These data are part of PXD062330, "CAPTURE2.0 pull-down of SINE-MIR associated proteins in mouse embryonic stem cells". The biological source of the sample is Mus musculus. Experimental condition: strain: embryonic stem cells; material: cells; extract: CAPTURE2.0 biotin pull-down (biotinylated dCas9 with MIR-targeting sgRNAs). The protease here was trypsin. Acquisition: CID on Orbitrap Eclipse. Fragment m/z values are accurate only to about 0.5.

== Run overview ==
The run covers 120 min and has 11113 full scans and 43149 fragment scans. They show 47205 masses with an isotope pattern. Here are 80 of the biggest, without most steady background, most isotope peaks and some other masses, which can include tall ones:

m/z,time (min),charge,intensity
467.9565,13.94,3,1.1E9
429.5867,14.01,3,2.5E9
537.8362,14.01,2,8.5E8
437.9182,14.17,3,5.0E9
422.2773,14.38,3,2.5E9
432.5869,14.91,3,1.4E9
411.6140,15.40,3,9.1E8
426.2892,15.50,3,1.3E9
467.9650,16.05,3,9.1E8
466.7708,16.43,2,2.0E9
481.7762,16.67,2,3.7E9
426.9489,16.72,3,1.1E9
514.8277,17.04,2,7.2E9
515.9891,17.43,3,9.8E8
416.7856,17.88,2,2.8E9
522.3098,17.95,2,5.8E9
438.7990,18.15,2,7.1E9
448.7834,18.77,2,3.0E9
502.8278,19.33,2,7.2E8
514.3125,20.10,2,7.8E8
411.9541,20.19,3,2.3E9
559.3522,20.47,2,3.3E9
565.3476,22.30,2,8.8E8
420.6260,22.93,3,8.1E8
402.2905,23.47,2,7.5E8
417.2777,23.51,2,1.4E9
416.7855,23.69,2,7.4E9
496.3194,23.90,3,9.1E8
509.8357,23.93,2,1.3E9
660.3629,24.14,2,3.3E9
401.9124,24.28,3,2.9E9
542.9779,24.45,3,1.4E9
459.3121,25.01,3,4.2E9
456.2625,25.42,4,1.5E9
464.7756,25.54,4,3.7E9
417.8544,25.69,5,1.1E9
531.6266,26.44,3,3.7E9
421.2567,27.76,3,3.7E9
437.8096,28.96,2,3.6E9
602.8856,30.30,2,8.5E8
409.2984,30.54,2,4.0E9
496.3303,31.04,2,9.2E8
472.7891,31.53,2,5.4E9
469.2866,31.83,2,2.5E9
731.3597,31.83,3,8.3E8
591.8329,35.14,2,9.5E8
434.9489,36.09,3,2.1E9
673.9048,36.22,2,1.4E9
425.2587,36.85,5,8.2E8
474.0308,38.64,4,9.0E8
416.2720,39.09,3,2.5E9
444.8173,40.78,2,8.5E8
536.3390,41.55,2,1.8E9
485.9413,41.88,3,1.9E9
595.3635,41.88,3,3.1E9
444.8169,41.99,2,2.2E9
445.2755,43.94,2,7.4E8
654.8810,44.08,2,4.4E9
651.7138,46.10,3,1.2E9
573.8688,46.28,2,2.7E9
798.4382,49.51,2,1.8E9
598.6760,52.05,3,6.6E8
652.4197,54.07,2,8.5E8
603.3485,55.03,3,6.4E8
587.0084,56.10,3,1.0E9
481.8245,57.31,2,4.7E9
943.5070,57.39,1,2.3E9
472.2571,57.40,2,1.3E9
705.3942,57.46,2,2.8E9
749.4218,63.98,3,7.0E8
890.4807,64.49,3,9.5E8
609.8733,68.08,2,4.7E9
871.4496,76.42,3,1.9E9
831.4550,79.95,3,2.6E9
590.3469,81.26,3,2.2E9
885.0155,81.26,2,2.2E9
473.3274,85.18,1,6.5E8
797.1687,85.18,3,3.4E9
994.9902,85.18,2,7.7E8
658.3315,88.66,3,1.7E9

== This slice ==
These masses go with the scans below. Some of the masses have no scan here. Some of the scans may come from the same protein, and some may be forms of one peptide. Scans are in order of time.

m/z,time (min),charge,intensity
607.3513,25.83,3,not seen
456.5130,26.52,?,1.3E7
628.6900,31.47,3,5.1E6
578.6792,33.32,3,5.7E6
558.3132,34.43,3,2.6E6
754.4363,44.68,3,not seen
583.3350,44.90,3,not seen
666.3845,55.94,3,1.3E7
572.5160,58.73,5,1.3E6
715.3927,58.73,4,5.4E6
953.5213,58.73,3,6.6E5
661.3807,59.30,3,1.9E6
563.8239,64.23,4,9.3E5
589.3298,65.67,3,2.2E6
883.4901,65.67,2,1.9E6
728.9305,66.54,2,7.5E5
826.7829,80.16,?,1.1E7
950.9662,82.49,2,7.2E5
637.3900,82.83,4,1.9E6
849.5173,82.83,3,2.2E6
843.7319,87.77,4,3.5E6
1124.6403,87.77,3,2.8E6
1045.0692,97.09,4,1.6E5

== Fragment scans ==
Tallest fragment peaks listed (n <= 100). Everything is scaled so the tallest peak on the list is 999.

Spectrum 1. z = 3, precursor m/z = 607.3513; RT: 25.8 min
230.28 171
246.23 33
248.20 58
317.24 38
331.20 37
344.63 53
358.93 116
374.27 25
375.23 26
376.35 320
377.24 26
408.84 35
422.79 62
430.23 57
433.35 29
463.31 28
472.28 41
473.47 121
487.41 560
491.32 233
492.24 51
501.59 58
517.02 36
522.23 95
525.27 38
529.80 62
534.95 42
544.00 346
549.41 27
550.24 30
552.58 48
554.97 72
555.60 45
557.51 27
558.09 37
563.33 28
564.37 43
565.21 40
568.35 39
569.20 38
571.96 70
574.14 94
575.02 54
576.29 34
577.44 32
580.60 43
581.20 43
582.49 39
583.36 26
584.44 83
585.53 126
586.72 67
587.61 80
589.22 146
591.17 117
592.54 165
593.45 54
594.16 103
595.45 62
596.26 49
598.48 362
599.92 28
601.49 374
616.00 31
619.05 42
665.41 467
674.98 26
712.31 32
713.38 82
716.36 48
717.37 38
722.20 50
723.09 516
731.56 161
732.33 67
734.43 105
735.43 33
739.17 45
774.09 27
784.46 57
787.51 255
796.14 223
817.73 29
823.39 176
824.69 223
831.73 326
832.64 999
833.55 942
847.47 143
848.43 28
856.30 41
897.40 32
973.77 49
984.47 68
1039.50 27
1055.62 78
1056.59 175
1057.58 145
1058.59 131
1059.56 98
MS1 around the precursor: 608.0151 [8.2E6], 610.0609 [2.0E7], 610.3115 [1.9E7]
Annotation:
y1	376.35
y2	491.32
y4	734.43
y5	847.47
y8++	731.56
b4++	487.41
b5++	544.00
b7++	665.41
b8++	723.09
y3-NH3	589.22
a1	331.20
b2++ or y4-H2O++	358.93
p-H2O+++	601.49
y1 isotope	377.24
y2 isotope	492.24
y4 isotope	735.43
y5 isotope	848.43
Top hit: [TMT6plex]-EK[TMT6plex]QELQDDK[TMT6plex]
Est. probability: 95%
Lower-ranked matches: nothing close
Protein: Nucleoprotein TPR (Tpr, F6ZDS4)

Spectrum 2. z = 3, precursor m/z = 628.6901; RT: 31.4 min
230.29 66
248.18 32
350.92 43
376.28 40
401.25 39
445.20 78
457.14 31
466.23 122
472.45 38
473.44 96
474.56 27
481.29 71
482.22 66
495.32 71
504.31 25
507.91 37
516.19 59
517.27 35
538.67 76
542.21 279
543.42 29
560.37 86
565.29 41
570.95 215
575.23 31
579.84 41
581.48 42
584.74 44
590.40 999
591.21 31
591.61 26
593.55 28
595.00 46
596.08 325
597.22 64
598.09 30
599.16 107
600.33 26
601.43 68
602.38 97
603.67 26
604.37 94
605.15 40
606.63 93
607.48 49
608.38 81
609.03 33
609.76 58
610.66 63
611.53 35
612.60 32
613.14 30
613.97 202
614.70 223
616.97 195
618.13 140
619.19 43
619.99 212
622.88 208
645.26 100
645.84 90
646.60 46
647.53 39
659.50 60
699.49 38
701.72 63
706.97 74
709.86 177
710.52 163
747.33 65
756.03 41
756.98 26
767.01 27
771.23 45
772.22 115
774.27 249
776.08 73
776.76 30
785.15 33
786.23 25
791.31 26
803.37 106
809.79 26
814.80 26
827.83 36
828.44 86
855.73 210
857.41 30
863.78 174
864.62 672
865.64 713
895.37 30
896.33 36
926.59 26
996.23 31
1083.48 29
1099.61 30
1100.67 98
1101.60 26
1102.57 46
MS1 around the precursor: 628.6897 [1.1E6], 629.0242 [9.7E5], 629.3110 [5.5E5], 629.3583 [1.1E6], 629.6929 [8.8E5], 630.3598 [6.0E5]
Annotation:
y3	466.23
y7	895.37
y9	1083.48
y9++	542.21
b7++	596.08
b8++	645.26
b9++	709.86
b10++	774.27
b11++	855.73
p-H2O+++	622.88
Top hit: [TMT6plex]-LK[TMT6plex]TSTSNVEQYR
Est. probability: 99%
Lower-ranked matches: nothing close
Protein: Nucleoprotein TPR (Tpr, F6ZDS4)

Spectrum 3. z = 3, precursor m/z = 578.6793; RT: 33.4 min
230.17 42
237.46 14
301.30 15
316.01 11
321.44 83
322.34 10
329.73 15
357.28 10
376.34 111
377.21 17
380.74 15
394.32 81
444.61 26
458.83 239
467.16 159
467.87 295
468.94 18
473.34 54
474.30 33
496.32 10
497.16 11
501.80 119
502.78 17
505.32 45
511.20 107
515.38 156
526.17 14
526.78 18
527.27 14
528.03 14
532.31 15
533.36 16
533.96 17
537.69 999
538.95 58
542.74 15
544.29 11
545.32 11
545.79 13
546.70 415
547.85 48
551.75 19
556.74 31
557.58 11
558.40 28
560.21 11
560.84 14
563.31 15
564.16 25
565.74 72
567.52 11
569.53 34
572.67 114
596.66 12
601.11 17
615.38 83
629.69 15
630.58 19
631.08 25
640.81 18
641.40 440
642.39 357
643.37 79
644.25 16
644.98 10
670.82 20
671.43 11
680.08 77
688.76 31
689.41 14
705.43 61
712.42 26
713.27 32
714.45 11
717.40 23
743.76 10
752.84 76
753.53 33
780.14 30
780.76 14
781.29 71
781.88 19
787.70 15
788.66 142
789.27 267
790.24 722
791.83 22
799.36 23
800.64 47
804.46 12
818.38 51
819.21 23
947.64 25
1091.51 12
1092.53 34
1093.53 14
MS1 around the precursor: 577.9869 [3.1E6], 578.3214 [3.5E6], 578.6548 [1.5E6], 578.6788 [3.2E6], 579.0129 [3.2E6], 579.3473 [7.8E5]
Annotation:
y1	376.34
y2	505.32
y4	705.43
y5	818.38
y6	947.64
y7++	538.95
y8++	717.40
b3++	394.32
b4++	458.83
b5++	515.38
b7++	615.38
b8++	680.08
y3-H2O	558.40
b2-NH3	641.40
p-H2O+++	572.67
y1 isotope	377.21
y5 isotope	819.21
Top hit: [TMT6plex]-AK[TMT6plex]EELEAEK[TMT6plex]
Est. probability: 99%
Lower-ranked matches: nothing close
Protein: Nucleoprotein TPR (Tpr, F6ZDS4)

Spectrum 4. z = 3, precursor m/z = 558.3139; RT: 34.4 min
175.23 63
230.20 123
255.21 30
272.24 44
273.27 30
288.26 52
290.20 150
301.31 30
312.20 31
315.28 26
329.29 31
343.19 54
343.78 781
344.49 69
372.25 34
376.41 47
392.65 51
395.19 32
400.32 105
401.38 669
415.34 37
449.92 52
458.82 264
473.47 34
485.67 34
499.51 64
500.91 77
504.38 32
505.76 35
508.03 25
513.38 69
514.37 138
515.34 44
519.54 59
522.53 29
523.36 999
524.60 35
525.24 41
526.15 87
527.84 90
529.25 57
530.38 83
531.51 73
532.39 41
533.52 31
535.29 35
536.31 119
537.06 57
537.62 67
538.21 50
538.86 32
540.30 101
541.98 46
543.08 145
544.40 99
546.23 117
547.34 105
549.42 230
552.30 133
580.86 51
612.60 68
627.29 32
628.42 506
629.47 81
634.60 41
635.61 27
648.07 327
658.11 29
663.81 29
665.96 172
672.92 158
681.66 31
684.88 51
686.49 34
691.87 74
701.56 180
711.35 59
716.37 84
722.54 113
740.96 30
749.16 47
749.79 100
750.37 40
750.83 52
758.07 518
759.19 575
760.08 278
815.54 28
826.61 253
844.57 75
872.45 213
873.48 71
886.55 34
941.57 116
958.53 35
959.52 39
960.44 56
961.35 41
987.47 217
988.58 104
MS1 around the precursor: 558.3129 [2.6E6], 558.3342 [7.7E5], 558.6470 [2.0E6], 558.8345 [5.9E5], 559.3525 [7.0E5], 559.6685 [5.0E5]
Annotation:
y1	175.23
y2	272.24
y3	329.29
y4	686.49
y4++	343.78
y5++	401.38
y6++	458.82
y7++	523.36
y10++	665.96
b1	343.19
b2	400.32
b3	513.38
b4	628.42
b6	872.45
b7	987.47
b8++	672.92
b9++	701.56
b10++	749.79
y7-H2O++	514.37
a2	372.25
p-H2O+++	552.30
b4 isotope	629.47
b6 isotope	873.48
b7 isotope	988.58
Top hit: [TMT6plex]-IGIDEDDK[TMT6plex]GPR
Est. probability: 99%
Lower-ranked matches: nothing close
Protein: Bromodomain-containing protein 2 (Brd2, Q7JJ13)

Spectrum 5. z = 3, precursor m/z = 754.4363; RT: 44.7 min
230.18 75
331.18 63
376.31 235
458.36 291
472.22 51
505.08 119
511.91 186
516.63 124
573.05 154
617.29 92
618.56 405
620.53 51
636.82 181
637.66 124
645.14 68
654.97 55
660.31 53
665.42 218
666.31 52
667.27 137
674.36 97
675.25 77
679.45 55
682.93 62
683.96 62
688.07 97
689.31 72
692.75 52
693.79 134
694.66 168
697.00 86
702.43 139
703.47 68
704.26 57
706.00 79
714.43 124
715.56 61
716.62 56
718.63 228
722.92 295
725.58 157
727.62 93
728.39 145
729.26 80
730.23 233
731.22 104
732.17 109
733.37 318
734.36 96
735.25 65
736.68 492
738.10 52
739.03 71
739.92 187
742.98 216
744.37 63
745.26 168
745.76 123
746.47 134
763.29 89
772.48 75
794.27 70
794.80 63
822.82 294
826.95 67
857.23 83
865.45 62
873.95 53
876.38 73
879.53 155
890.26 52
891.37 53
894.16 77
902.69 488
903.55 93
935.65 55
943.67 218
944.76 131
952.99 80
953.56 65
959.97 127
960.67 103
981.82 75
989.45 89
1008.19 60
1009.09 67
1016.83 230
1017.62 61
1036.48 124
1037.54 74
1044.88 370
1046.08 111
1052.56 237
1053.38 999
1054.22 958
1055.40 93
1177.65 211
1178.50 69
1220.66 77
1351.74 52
Annotation:
y1	376.31
y3	618.56
y6	989.45
y9++	794.80
y11++	902.69
y12++	959.97
b2	458.36
b4	674.36
b5++	516.63
b6++	573.05
b7++	636.82
b10++	822.82
b12++	943.67
Top hit: [TMT6plex]-IDSEK[TMT6plex]LQNEQLEK[TMT6plex]
Est. probability: 99%
Lower-ranked matches: nothing close
Protein: Nucleoprotein TPR (Tpr, F6ZDS4)

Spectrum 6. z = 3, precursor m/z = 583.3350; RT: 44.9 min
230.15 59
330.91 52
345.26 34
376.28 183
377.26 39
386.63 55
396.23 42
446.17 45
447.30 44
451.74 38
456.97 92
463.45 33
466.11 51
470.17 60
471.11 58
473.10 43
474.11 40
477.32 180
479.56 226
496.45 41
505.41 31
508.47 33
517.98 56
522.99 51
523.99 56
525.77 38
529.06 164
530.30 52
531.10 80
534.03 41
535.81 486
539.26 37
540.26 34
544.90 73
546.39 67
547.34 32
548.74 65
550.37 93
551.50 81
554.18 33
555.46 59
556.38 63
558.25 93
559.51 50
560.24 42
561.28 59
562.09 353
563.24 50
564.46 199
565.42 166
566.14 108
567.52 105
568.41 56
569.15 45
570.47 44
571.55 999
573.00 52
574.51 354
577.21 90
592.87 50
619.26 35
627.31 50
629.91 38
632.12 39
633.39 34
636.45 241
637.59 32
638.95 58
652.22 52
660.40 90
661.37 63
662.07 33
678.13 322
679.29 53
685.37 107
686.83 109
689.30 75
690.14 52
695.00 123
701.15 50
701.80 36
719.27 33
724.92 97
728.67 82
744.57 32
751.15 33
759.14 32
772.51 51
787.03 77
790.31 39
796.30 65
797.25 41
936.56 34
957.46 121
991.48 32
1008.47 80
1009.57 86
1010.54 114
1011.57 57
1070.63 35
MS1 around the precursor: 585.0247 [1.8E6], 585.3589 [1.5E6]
Annotation:
y1	376.28
y2	477.32
y3	564.46
b4	685.37
b5	772.51
b7	957.46
b7++	479.56
b8	1070.63
b8++	535.81
b10++	636.45
b11++	686.83
y4-H2O	660.40
b11-H2O++	678.13
a3	558.25
y1 isotope	377.26
Top hit: [TMT6plex]-LQDVSGQLNSTK[TMT6plex]
Est. probability: 99%
Lower-ranked matches: nothing close
Protein: Bromodomain-containing protein 2 (Brd2, Q7JJ13)

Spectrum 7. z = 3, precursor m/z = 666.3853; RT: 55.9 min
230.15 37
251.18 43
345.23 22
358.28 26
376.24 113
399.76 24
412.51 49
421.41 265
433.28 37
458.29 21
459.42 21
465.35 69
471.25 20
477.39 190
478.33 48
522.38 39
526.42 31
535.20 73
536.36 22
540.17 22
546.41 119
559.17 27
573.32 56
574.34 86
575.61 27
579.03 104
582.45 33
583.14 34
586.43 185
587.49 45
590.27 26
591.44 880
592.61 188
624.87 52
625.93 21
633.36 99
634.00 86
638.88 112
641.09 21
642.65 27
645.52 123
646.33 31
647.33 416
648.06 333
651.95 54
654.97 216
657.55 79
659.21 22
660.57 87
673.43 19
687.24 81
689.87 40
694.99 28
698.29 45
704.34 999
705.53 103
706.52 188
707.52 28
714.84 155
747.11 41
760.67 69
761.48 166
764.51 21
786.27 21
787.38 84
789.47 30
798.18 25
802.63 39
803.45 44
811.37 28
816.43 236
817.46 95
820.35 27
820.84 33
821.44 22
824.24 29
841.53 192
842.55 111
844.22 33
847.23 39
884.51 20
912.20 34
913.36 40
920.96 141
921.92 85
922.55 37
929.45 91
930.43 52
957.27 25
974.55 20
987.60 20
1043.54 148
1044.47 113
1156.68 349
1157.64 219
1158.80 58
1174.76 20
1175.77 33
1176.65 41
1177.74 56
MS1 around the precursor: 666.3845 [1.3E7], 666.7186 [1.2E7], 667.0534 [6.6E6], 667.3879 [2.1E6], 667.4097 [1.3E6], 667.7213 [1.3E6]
Annotation:
y1	376.24
y2	477.39
y5	841.53
y5++	421.41
y10++	706.52
b2	471.25
b3	586.43
b5	816.43
b6	929.45
b7	1043.54
b8	1156.68
b8++	579.03
b9++	647.33
y3-NH3	574.34
y3 or y8++	591.44
y4 or b10++	704.34
p-H2O+++	660.57
y2 isotope	478.33
b3 isotope	587.49
b5 isotope	817.46
y5 isotope	842.55
b6 isotope	930.43
b7 isotope	1044.47
b8 isotope	1157.64
Top hit: [TMT6plex]-QLDTEINLHLNTK[TMT6plex]
Est. probability: 99%
Lower-ranked matches: nothing close
Protein: Nucleoprotein TPR (Tpr, F6ZDS4)

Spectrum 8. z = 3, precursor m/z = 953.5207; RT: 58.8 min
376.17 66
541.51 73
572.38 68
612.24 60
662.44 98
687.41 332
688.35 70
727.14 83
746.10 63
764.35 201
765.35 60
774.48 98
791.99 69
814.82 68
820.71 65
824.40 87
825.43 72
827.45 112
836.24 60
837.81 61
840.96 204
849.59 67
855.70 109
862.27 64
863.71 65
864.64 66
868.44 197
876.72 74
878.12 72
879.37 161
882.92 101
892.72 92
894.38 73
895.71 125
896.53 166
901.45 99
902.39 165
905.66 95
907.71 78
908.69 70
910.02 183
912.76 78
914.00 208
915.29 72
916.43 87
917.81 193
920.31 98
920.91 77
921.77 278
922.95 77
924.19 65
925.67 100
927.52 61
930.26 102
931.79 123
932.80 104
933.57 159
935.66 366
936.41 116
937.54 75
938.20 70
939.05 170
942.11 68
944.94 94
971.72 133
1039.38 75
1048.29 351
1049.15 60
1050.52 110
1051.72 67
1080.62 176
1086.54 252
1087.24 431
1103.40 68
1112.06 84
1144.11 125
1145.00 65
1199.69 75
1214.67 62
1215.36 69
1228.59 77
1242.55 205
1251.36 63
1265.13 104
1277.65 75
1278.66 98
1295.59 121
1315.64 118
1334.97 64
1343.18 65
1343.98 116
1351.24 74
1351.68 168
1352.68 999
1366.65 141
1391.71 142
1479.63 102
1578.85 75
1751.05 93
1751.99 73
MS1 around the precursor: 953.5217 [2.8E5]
Annotation:
y1	376.17
y4	764.35
y5	879.37
y7++	662.44
y8++	727.14
y10++	840.96
y14++	1086.54
y15++	1144.11
y17++	1265.13
b3	572.38
b4	687.41
b5	824.40
b7	1050.52
b9	1277.65
b14++	1048.29
b15++	1112.06
b17++	1242.55
y5-NH3	862.27
b4 isotope	688.35
y4 isotope	765.35
Top hit: [TMT6plex]-TIQDHLLQVEESK[TMT6plex]DQMEK[TMT6plex]
Est. probability: 99%
Lower-ranked matches: nothing close
Protein: Nucleoprotein TPR (Tpr, F6ZDS4)

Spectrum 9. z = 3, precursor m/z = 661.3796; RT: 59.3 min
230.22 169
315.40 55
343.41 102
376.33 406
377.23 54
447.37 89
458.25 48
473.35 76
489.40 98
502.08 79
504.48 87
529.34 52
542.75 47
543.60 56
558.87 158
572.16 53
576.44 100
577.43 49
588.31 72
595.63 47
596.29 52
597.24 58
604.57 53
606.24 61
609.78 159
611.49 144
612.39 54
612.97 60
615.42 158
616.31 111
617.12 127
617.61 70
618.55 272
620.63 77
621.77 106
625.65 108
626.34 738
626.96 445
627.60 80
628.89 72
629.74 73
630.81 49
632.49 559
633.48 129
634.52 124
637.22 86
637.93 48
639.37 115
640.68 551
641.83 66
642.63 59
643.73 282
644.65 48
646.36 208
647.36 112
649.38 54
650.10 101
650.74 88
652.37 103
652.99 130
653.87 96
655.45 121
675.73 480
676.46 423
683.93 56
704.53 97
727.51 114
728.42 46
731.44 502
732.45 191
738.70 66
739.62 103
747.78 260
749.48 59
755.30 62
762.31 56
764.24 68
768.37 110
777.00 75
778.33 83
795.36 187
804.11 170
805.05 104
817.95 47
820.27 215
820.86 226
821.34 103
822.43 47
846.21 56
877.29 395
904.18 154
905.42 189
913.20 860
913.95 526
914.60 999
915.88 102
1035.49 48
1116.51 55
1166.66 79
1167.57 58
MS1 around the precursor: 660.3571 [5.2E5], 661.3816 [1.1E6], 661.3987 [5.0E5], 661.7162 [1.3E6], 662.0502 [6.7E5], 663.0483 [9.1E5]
Annotation:
y1	376.33
y2	504.48
y3	632.49
y6++	626.34
y7++	683.93
y8++	727.51
y9++	820.86
b1	343.41
b2	529.34
b4	731.44
b6++	618.55
b9++	804.11
y3-NH3	615.42
a1	315.40
p-H2O+++	655.45
y1 isotope	377.23
y3 isotope	633.48
b4 isotope	732.45
Top hit: [TMT6plex]-LWSDFK[TMT6plex]DQQK[TMT6plex]
Est. probability: 85%
Lower-ranked matches: nothing close
Protein: Probable ATP-dependent RNA helicase DDX46 (Ddx46, Q569Z5)

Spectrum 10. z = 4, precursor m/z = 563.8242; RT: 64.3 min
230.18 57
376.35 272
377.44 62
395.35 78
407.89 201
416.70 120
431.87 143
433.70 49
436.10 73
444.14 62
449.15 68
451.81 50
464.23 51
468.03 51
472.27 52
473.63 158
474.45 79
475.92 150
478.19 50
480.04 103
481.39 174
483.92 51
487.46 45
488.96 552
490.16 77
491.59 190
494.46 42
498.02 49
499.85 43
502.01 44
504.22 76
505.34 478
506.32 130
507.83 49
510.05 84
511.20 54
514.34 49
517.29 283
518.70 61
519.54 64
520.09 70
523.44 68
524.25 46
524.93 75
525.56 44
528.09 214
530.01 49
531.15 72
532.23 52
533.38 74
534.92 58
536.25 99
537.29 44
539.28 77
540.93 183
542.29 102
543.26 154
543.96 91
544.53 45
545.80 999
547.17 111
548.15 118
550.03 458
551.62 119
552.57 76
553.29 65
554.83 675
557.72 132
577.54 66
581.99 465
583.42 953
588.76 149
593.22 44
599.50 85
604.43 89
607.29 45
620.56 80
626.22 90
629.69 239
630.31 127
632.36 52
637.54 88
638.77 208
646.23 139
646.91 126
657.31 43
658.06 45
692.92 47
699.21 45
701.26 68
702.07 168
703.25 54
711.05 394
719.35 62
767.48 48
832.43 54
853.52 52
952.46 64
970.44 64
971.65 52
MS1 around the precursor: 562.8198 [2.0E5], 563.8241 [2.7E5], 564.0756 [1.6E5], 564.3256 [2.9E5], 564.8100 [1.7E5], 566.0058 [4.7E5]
Annotation:
y1	376.35
y2	505.34
y4++	488.96
y5++	545.80
y8++	711.05
b4	632.36
b5	719.35
b6	832.43
b7++	481.39
b9++	581.99
b10++	638.77
a4	604.43
y1 isotope	377.44
y2 isotope	506.32
Top hit: [TMT6plex]-AMVTSLEDSLNK[TMT6plex]EK[TMT6plex]
Est. probability: 99%
Lower-ranked matches: nothing close
Protein: Nucleoprotein TPR (Tpr, F6ZDS4)

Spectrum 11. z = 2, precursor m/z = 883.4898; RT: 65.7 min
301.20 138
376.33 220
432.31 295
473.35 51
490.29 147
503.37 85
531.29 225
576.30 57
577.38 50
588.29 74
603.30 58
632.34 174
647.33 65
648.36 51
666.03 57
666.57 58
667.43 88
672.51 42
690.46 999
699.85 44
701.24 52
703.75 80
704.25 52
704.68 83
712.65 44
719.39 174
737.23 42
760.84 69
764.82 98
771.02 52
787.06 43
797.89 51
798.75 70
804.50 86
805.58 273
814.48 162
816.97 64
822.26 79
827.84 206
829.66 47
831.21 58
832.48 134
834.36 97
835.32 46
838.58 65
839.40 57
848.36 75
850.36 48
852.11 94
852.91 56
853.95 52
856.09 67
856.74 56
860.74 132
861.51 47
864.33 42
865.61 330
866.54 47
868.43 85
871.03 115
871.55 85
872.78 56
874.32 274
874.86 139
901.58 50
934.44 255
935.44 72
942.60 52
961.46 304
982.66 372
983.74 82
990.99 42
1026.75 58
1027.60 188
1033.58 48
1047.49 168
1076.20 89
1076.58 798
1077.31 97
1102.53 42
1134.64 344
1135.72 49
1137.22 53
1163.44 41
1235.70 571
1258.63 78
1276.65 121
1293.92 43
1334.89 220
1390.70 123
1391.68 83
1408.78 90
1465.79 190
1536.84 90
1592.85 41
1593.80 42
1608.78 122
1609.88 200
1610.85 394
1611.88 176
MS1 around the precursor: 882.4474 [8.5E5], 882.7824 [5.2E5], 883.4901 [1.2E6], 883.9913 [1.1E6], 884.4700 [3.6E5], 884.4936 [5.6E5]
Compared with scan 10, this peptide measures about 486.30 Da lighter. Shared peaks include that scan's b4, b5, b6 and y1.
Annotation:
y1	376.33
y2	490.29
y3	603.30
y4	690.46
y5	805.58
y6	934.44
y7	1047.49
y8	1134.64
y9	1235.70
y10	1334.89
y11	1465.79
b1	301.20
b2	432.31
b3	531.29
b4	632.34
b5	719.39
b6	832.48
b7	961.46
b8	1076.58
b10	1276.65
b11	1390.70
y2-NH3	473.35
y4-H2O	672.51
b6-H2O	814.48
b10-H2O	1258.63
a3	503.37
a6	804.50
p-H2O++	874.32
y6 isotope	935.44
y8 isotope	1135.72
b11 isotope	1391.68
Top hit: [TMT6plex]-AMVTSLEDSLNK[TMT6plex]
Est. probability: 99%
Lower-ranked matches: nothing close
Protein: Nucleoprotein TPR (Tpr, F6ZDS4)

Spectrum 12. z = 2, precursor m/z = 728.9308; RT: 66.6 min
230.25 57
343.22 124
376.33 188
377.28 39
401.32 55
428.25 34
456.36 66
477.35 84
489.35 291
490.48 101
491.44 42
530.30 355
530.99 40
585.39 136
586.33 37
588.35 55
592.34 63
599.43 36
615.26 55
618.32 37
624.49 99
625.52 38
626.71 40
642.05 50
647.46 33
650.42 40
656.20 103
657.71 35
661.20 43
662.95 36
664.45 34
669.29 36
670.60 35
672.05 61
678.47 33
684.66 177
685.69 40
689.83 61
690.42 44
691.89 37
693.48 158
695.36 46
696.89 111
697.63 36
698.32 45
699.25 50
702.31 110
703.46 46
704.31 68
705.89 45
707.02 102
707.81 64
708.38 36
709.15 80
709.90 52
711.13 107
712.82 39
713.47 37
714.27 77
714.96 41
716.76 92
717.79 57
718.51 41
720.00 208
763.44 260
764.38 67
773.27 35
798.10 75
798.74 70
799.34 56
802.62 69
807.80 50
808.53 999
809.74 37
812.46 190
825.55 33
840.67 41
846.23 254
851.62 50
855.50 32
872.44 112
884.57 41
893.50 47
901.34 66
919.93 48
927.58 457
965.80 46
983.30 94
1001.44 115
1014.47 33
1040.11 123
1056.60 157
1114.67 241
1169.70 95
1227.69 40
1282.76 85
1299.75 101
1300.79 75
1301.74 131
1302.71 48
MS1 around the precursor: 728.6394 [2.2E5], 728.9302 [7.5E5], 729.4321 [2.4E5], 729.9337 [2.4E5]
Annotation:
y3	401.32
y4	530.30
y7	872.44
y8	1001.44
y9	1114.67
b1	343.22
b2	456.36
b3	585.39
b5	812.46
b6	927.58
b7	1056.60
b8	1169.70
b9	1282.76
y7-NH3	855.50
p-H2O++	720.00
b3 isotope	586.33
Top hit: [TMT6plex]-LIEVQDELIR
Est. probability: 99%
Lower-ranked matches: nothing close
Protein: Centromere protein U (Cenpu, Q8C4M7)

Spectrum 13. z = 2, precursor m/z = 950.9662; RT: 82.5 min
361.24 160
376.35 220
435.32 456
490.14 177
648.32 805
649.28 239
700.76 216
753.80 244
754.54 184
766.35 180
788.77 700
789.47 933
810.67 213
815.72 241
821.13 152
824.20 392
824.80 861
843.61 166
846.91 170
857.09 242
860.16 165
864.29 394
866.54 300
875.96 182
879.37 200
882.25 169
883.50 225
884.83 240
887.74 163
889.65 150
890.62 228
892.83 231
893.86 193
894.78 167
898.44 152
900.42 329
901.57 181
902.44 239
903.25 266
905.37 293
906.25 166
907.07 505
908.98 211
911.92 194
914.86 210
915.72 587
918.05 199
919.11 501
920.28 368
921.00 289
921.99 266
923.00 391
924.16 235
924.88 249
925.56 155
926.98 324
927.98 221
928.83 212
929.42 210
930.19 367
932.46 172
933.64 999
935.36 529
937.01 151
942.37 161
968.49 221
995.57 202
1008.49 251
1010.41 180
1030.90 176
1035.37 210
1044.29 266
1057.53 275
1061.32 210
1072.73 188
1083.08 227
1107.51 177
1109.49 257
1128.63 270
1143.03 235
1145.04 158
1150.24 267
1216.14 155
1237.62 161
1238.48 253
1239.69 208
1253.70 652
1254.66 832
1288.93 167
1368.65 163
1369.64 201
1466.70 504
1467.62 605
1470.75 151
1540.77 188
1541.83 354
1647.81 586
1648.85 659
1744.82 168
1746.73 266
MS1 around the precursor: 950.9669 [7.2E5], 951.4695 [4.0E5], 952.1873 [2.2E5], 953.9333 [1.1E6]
Annotation:
y3	435.32
y10	1253.70
y11	1368.65
y13	1540.77
b1	361.24
b4	648.32
b6	866.54
b7	995.57
b8	1109.49
b9	1238.48
b11	1466.70
b4 isotope	649.28
Top hit: [TMT6plex]-MATDFAENELDLFR
Est. probability: 90%
Lower-ranked matches: nothing close
Protein: Non-structural maintenance of chromosomes element 1 homolog (Nsmce1, Q9D720)

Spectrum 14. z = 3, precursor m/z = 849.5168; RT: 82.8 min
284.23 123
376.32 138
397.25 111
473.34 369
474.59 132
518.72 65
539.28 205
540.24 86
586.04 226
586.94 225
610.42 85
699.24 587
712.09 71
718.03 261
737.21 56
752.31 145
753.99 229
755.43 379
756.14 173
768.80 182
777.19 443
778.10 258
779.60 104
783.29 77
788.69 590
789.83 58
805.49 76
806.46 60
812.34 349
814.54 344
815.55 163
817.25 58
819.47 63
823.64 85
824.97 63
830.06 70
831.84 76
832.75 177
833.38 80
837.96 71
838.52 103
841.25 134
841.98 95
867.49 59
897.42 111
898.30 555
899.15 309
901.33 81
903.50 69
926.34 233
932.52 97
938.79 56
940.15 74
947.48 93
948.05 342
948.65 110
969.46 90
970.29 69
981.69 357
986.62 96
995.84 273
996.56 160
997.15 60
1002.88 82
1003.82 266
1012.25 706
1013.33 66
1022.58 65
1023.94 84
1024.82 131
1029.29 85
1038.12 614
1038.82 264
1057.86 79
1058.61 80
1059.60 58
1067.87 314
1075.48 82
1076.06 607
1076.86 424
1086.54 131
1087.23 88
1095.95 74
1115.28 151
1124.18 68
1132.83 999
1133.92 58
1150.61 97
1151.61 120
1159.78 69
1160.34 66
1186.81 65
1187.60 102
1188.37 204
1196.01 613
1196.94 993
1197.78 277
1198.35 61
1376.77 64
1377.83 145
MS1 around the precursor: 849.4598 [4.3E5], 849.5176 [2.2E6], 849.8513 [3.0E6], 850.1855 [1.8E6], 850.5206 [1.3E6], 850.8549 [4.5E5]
Annotation:
y1	376.32
y2	473.34
y5	1057.86
y6++	586.04
y8++	699.24
y9++	777.19
y10++	841.98
y11++	898.30
y12++	948.05
y14++	1076.06
y15+++	755.43
b3	284.23
b4	397.25
b7	752.31
b10	1150.61
b12	1376.77
b17++	1086.54
Top hit: [Acetyl]-AAVLQQVLERPELNK[TMT6plex]LPK[TMT6plex]
Est. probability: 99%
Lower-ranked matches: nothing close
Protein: Nucleoprotein TPR (Tpr, F6ZDS4)

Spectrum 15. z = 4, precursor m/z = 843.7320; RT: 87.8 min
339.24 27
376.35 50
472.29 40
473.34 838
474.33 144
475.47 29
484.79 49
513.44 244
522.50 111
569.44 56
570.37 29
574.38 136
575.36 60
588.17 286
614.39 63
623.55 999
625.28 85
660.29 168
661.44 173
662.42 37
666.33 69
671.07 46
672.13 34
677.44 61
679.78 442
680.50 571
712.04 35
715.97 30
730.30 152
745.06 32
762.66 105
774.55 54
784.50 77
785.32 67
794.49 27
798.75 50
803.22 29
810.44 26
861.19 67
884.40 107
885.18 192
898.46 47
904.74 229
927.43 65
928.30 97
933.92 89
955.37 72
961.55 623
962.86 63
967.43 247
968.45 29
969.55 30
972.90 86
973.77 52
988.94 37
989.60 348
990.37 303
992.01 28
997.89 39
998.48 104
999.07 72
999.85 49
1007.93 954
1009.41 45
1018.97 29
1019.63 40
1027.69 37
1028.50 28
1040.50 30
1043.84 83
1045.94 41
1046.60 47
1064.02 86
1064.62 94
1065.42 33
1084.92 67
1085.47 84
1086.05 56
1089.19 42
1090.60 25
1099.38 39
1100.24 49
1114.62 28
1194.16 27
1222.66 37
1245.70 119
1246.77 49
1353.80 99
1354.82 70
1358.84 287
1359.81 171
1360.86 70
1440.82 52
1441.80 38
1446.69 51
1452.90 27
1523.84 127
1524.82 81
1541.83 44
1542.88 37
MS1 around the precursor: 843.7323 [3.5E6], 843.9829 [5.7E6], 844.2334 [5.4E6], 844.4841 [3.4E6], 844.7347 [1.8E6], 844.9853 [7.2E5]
Annotation:
y1	376.35
y2	473.34
y3	574.38
y4	661.44
y5	774.55
y11++	715.97
y17++	1007.93
y18++	1064.02
b3	569.44
b5	784.50
b8++	522.50
b10	1245.70
b10++	623.55
b11	1358.84
b15++	884.40
b16++	928.30
b19++	1085.47
b7-NH3	969.55
y2 isotope	474.33
y3 isotope	575.36
y4 isotope	662.42
b10 isotope	1246.77
b11 isotope	1359.81
Top hit: [TMT6plex]-ILLSQTTGMAIPLQASSLDDISLLSTPK[TMT6plex]
Est. probability: 99%
Lower-ranked matches: nothing close
Protein: Nucleoprotein TPR (Tpr, F6ZDS4)

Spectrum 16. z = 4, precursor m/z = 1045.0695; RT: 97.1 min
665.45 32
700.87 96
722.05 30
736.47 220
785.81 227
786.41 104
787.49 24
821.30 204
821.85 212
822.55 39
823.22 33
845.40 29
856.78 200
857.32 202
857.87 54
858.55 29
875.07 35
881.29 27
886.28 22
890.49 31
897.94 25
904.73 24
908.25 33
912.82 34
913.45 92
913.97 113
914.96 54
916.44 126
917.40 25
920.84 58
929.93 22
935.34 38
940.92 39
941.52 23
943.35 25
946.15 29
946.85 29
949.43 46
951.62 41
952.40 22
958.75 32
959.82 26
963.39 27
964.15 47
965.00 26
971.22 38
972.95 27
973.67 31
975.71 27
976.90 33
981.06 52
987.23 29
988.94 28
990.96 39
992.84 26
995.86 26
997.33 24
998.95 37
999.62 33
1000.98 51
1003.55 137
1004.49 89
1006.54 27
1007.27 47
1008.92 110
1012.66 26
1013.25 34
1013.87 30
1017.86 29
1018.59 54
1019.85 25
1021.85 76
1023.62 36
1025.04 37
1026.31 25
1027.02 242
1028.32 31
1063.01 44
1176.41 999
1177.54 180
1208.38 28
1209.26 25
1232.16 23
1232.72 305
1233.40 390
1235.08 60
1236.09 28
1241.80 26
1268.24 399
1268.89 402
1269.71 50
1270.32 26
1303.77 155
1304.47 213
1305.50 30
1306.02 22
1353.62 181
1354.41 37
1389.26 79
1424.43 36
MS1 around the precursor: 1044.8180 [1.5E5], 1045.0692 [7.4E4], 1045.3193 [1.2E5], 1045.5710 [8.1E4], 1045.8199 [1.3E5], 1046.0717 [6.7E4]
Annotation:
y19++	1176.41
y20++	1232.72
y21++	1268.24
y22++	1303.77
y23++	1353.62
b6	845.40
b7	916.44
b8	1003.55
b13++	700.87
b14++	736.47
b18++	913.97
b7 isotope	917.40
b8 isotope	1004.49
Top hit: [TMT6plex]-ASPC[Carbamidomethyl]SLASPSAAAAVAAIPADMAAVLQQVLERPELNK[TMT6plex] isolated at M+1
Est. probability: 90%
Lower-ranked matches: nothing close
Protein: Nucleoprotein TPR (Tpr, F6ZDS4)

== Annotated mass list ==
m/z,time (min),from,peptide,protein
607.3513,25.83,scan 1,[TMT6plex]-EK[TMT6plex]QELQDDK[TMT6plex],Tpr
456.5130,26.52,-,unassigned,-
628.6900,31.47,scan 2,[TMT6plex]-LK[TMT6plex]TSTSNVEQYR,Tpr
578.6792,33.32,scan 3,[TMT6plex]-AK[TMT6plex]EELEAEK[TMT6plex],Tpr
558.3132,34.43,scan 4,[TMT6plex]-IGIDEDDK[TMT6plex]GPR,Brd2
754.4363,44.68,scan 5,[TMT6plex]-IDSEK[TMT6plex]LQNEQLEK[TMT6plex],Tpr
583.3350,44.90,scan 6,[TMT6plex]-LQDVSGQLNSTK[TMT6plex],Brd2
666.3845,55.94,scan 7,[TMT6plex]-QLDTEINLHLNTK[TMT6plex],Tpr
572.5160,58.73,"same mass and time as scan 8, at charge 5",[TMT6plex]-TIQDHLLQVEESK[TMT6plex]DQMEK[TMT6plex],Tpr
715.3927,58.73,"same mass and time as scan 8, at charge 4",[TMT6plex]-TIQDHLLQVEESK[TMT6plex]DQMEK[TMT6plex],Tpr
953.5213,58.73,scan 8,[TMT6plex]-TIQDHLLQVEESK[TMT6plex]DQMEK[TMT6plex],Tpr
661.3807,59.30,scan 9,[TMT6plex]-LWSDFK[TMT6plex]DQQK[TMT6plex],Ddx46
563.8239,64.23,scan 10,[TMT6plex]-AMVTSLEDSLNK[TMT6plex]EK[TMT6plex],Tpr
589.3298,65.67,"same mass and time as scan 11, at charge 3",[TMT6plex]-AMVTSLEDSLNK[TMT6plex],Tpr
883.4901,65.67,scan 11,[TMT6plex]-AMVTSLEDSLNK[TMT6plex],Tpr
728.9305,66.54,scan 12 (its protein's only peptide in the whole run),[TMT6plex]-LIEVQDELIR,Cenpu (rests on one peptide)
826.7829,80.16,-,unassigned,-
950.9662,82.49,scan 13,[TMT6plex]-MATDFAENELDLFR,Nsmce1
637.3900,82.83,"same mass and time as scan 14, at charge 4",[Acetyl]-AAVLQQVLERPELNK[TMT6plex]LPK[TMT6plex],Tpr
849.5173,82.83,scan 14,[Acetyl]-AAVLQQVLERPELNK[TMT6plex]LPK[TMT6plex],Tpr
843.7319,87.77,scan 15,[TMT6plex]-ILLSQTTGMAIPLQASSLDDISLLSTPK[TMT6plex],Tpr
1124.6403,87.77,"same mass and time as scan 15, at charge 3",[TMT6plex]-ILLSQTTGMAIPLQASSLDDISLLSTPK[TMT6plex],Tpr
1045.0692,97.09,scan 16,[TMT6plex]-ASPC[Carbamidomethyl]SLASPSAAAAVAAIPADMAAVLQQVLERPELNK[TMT6plex] isolated at M+1,Tpr

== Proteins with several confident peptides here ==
- Scans 1, 2, 3, 5, 7, 8, 10, 11, 14, 15 and 16: 11 peptides of Nucleoprotein TPR (Tpr, F6ZDS4). These scans cover residues 54-93, 190-198, 397-414, 690-717, 761-773, 953-965, 1029-1054 and 1088-1096 of its 2431 residues.
- Scans 4 and 6: 2 peptides of Bromodomain-containing protein 2 (Brd2, Q7JJ13). These scans cover residues 565-575 and 738-749 of its 798 residues.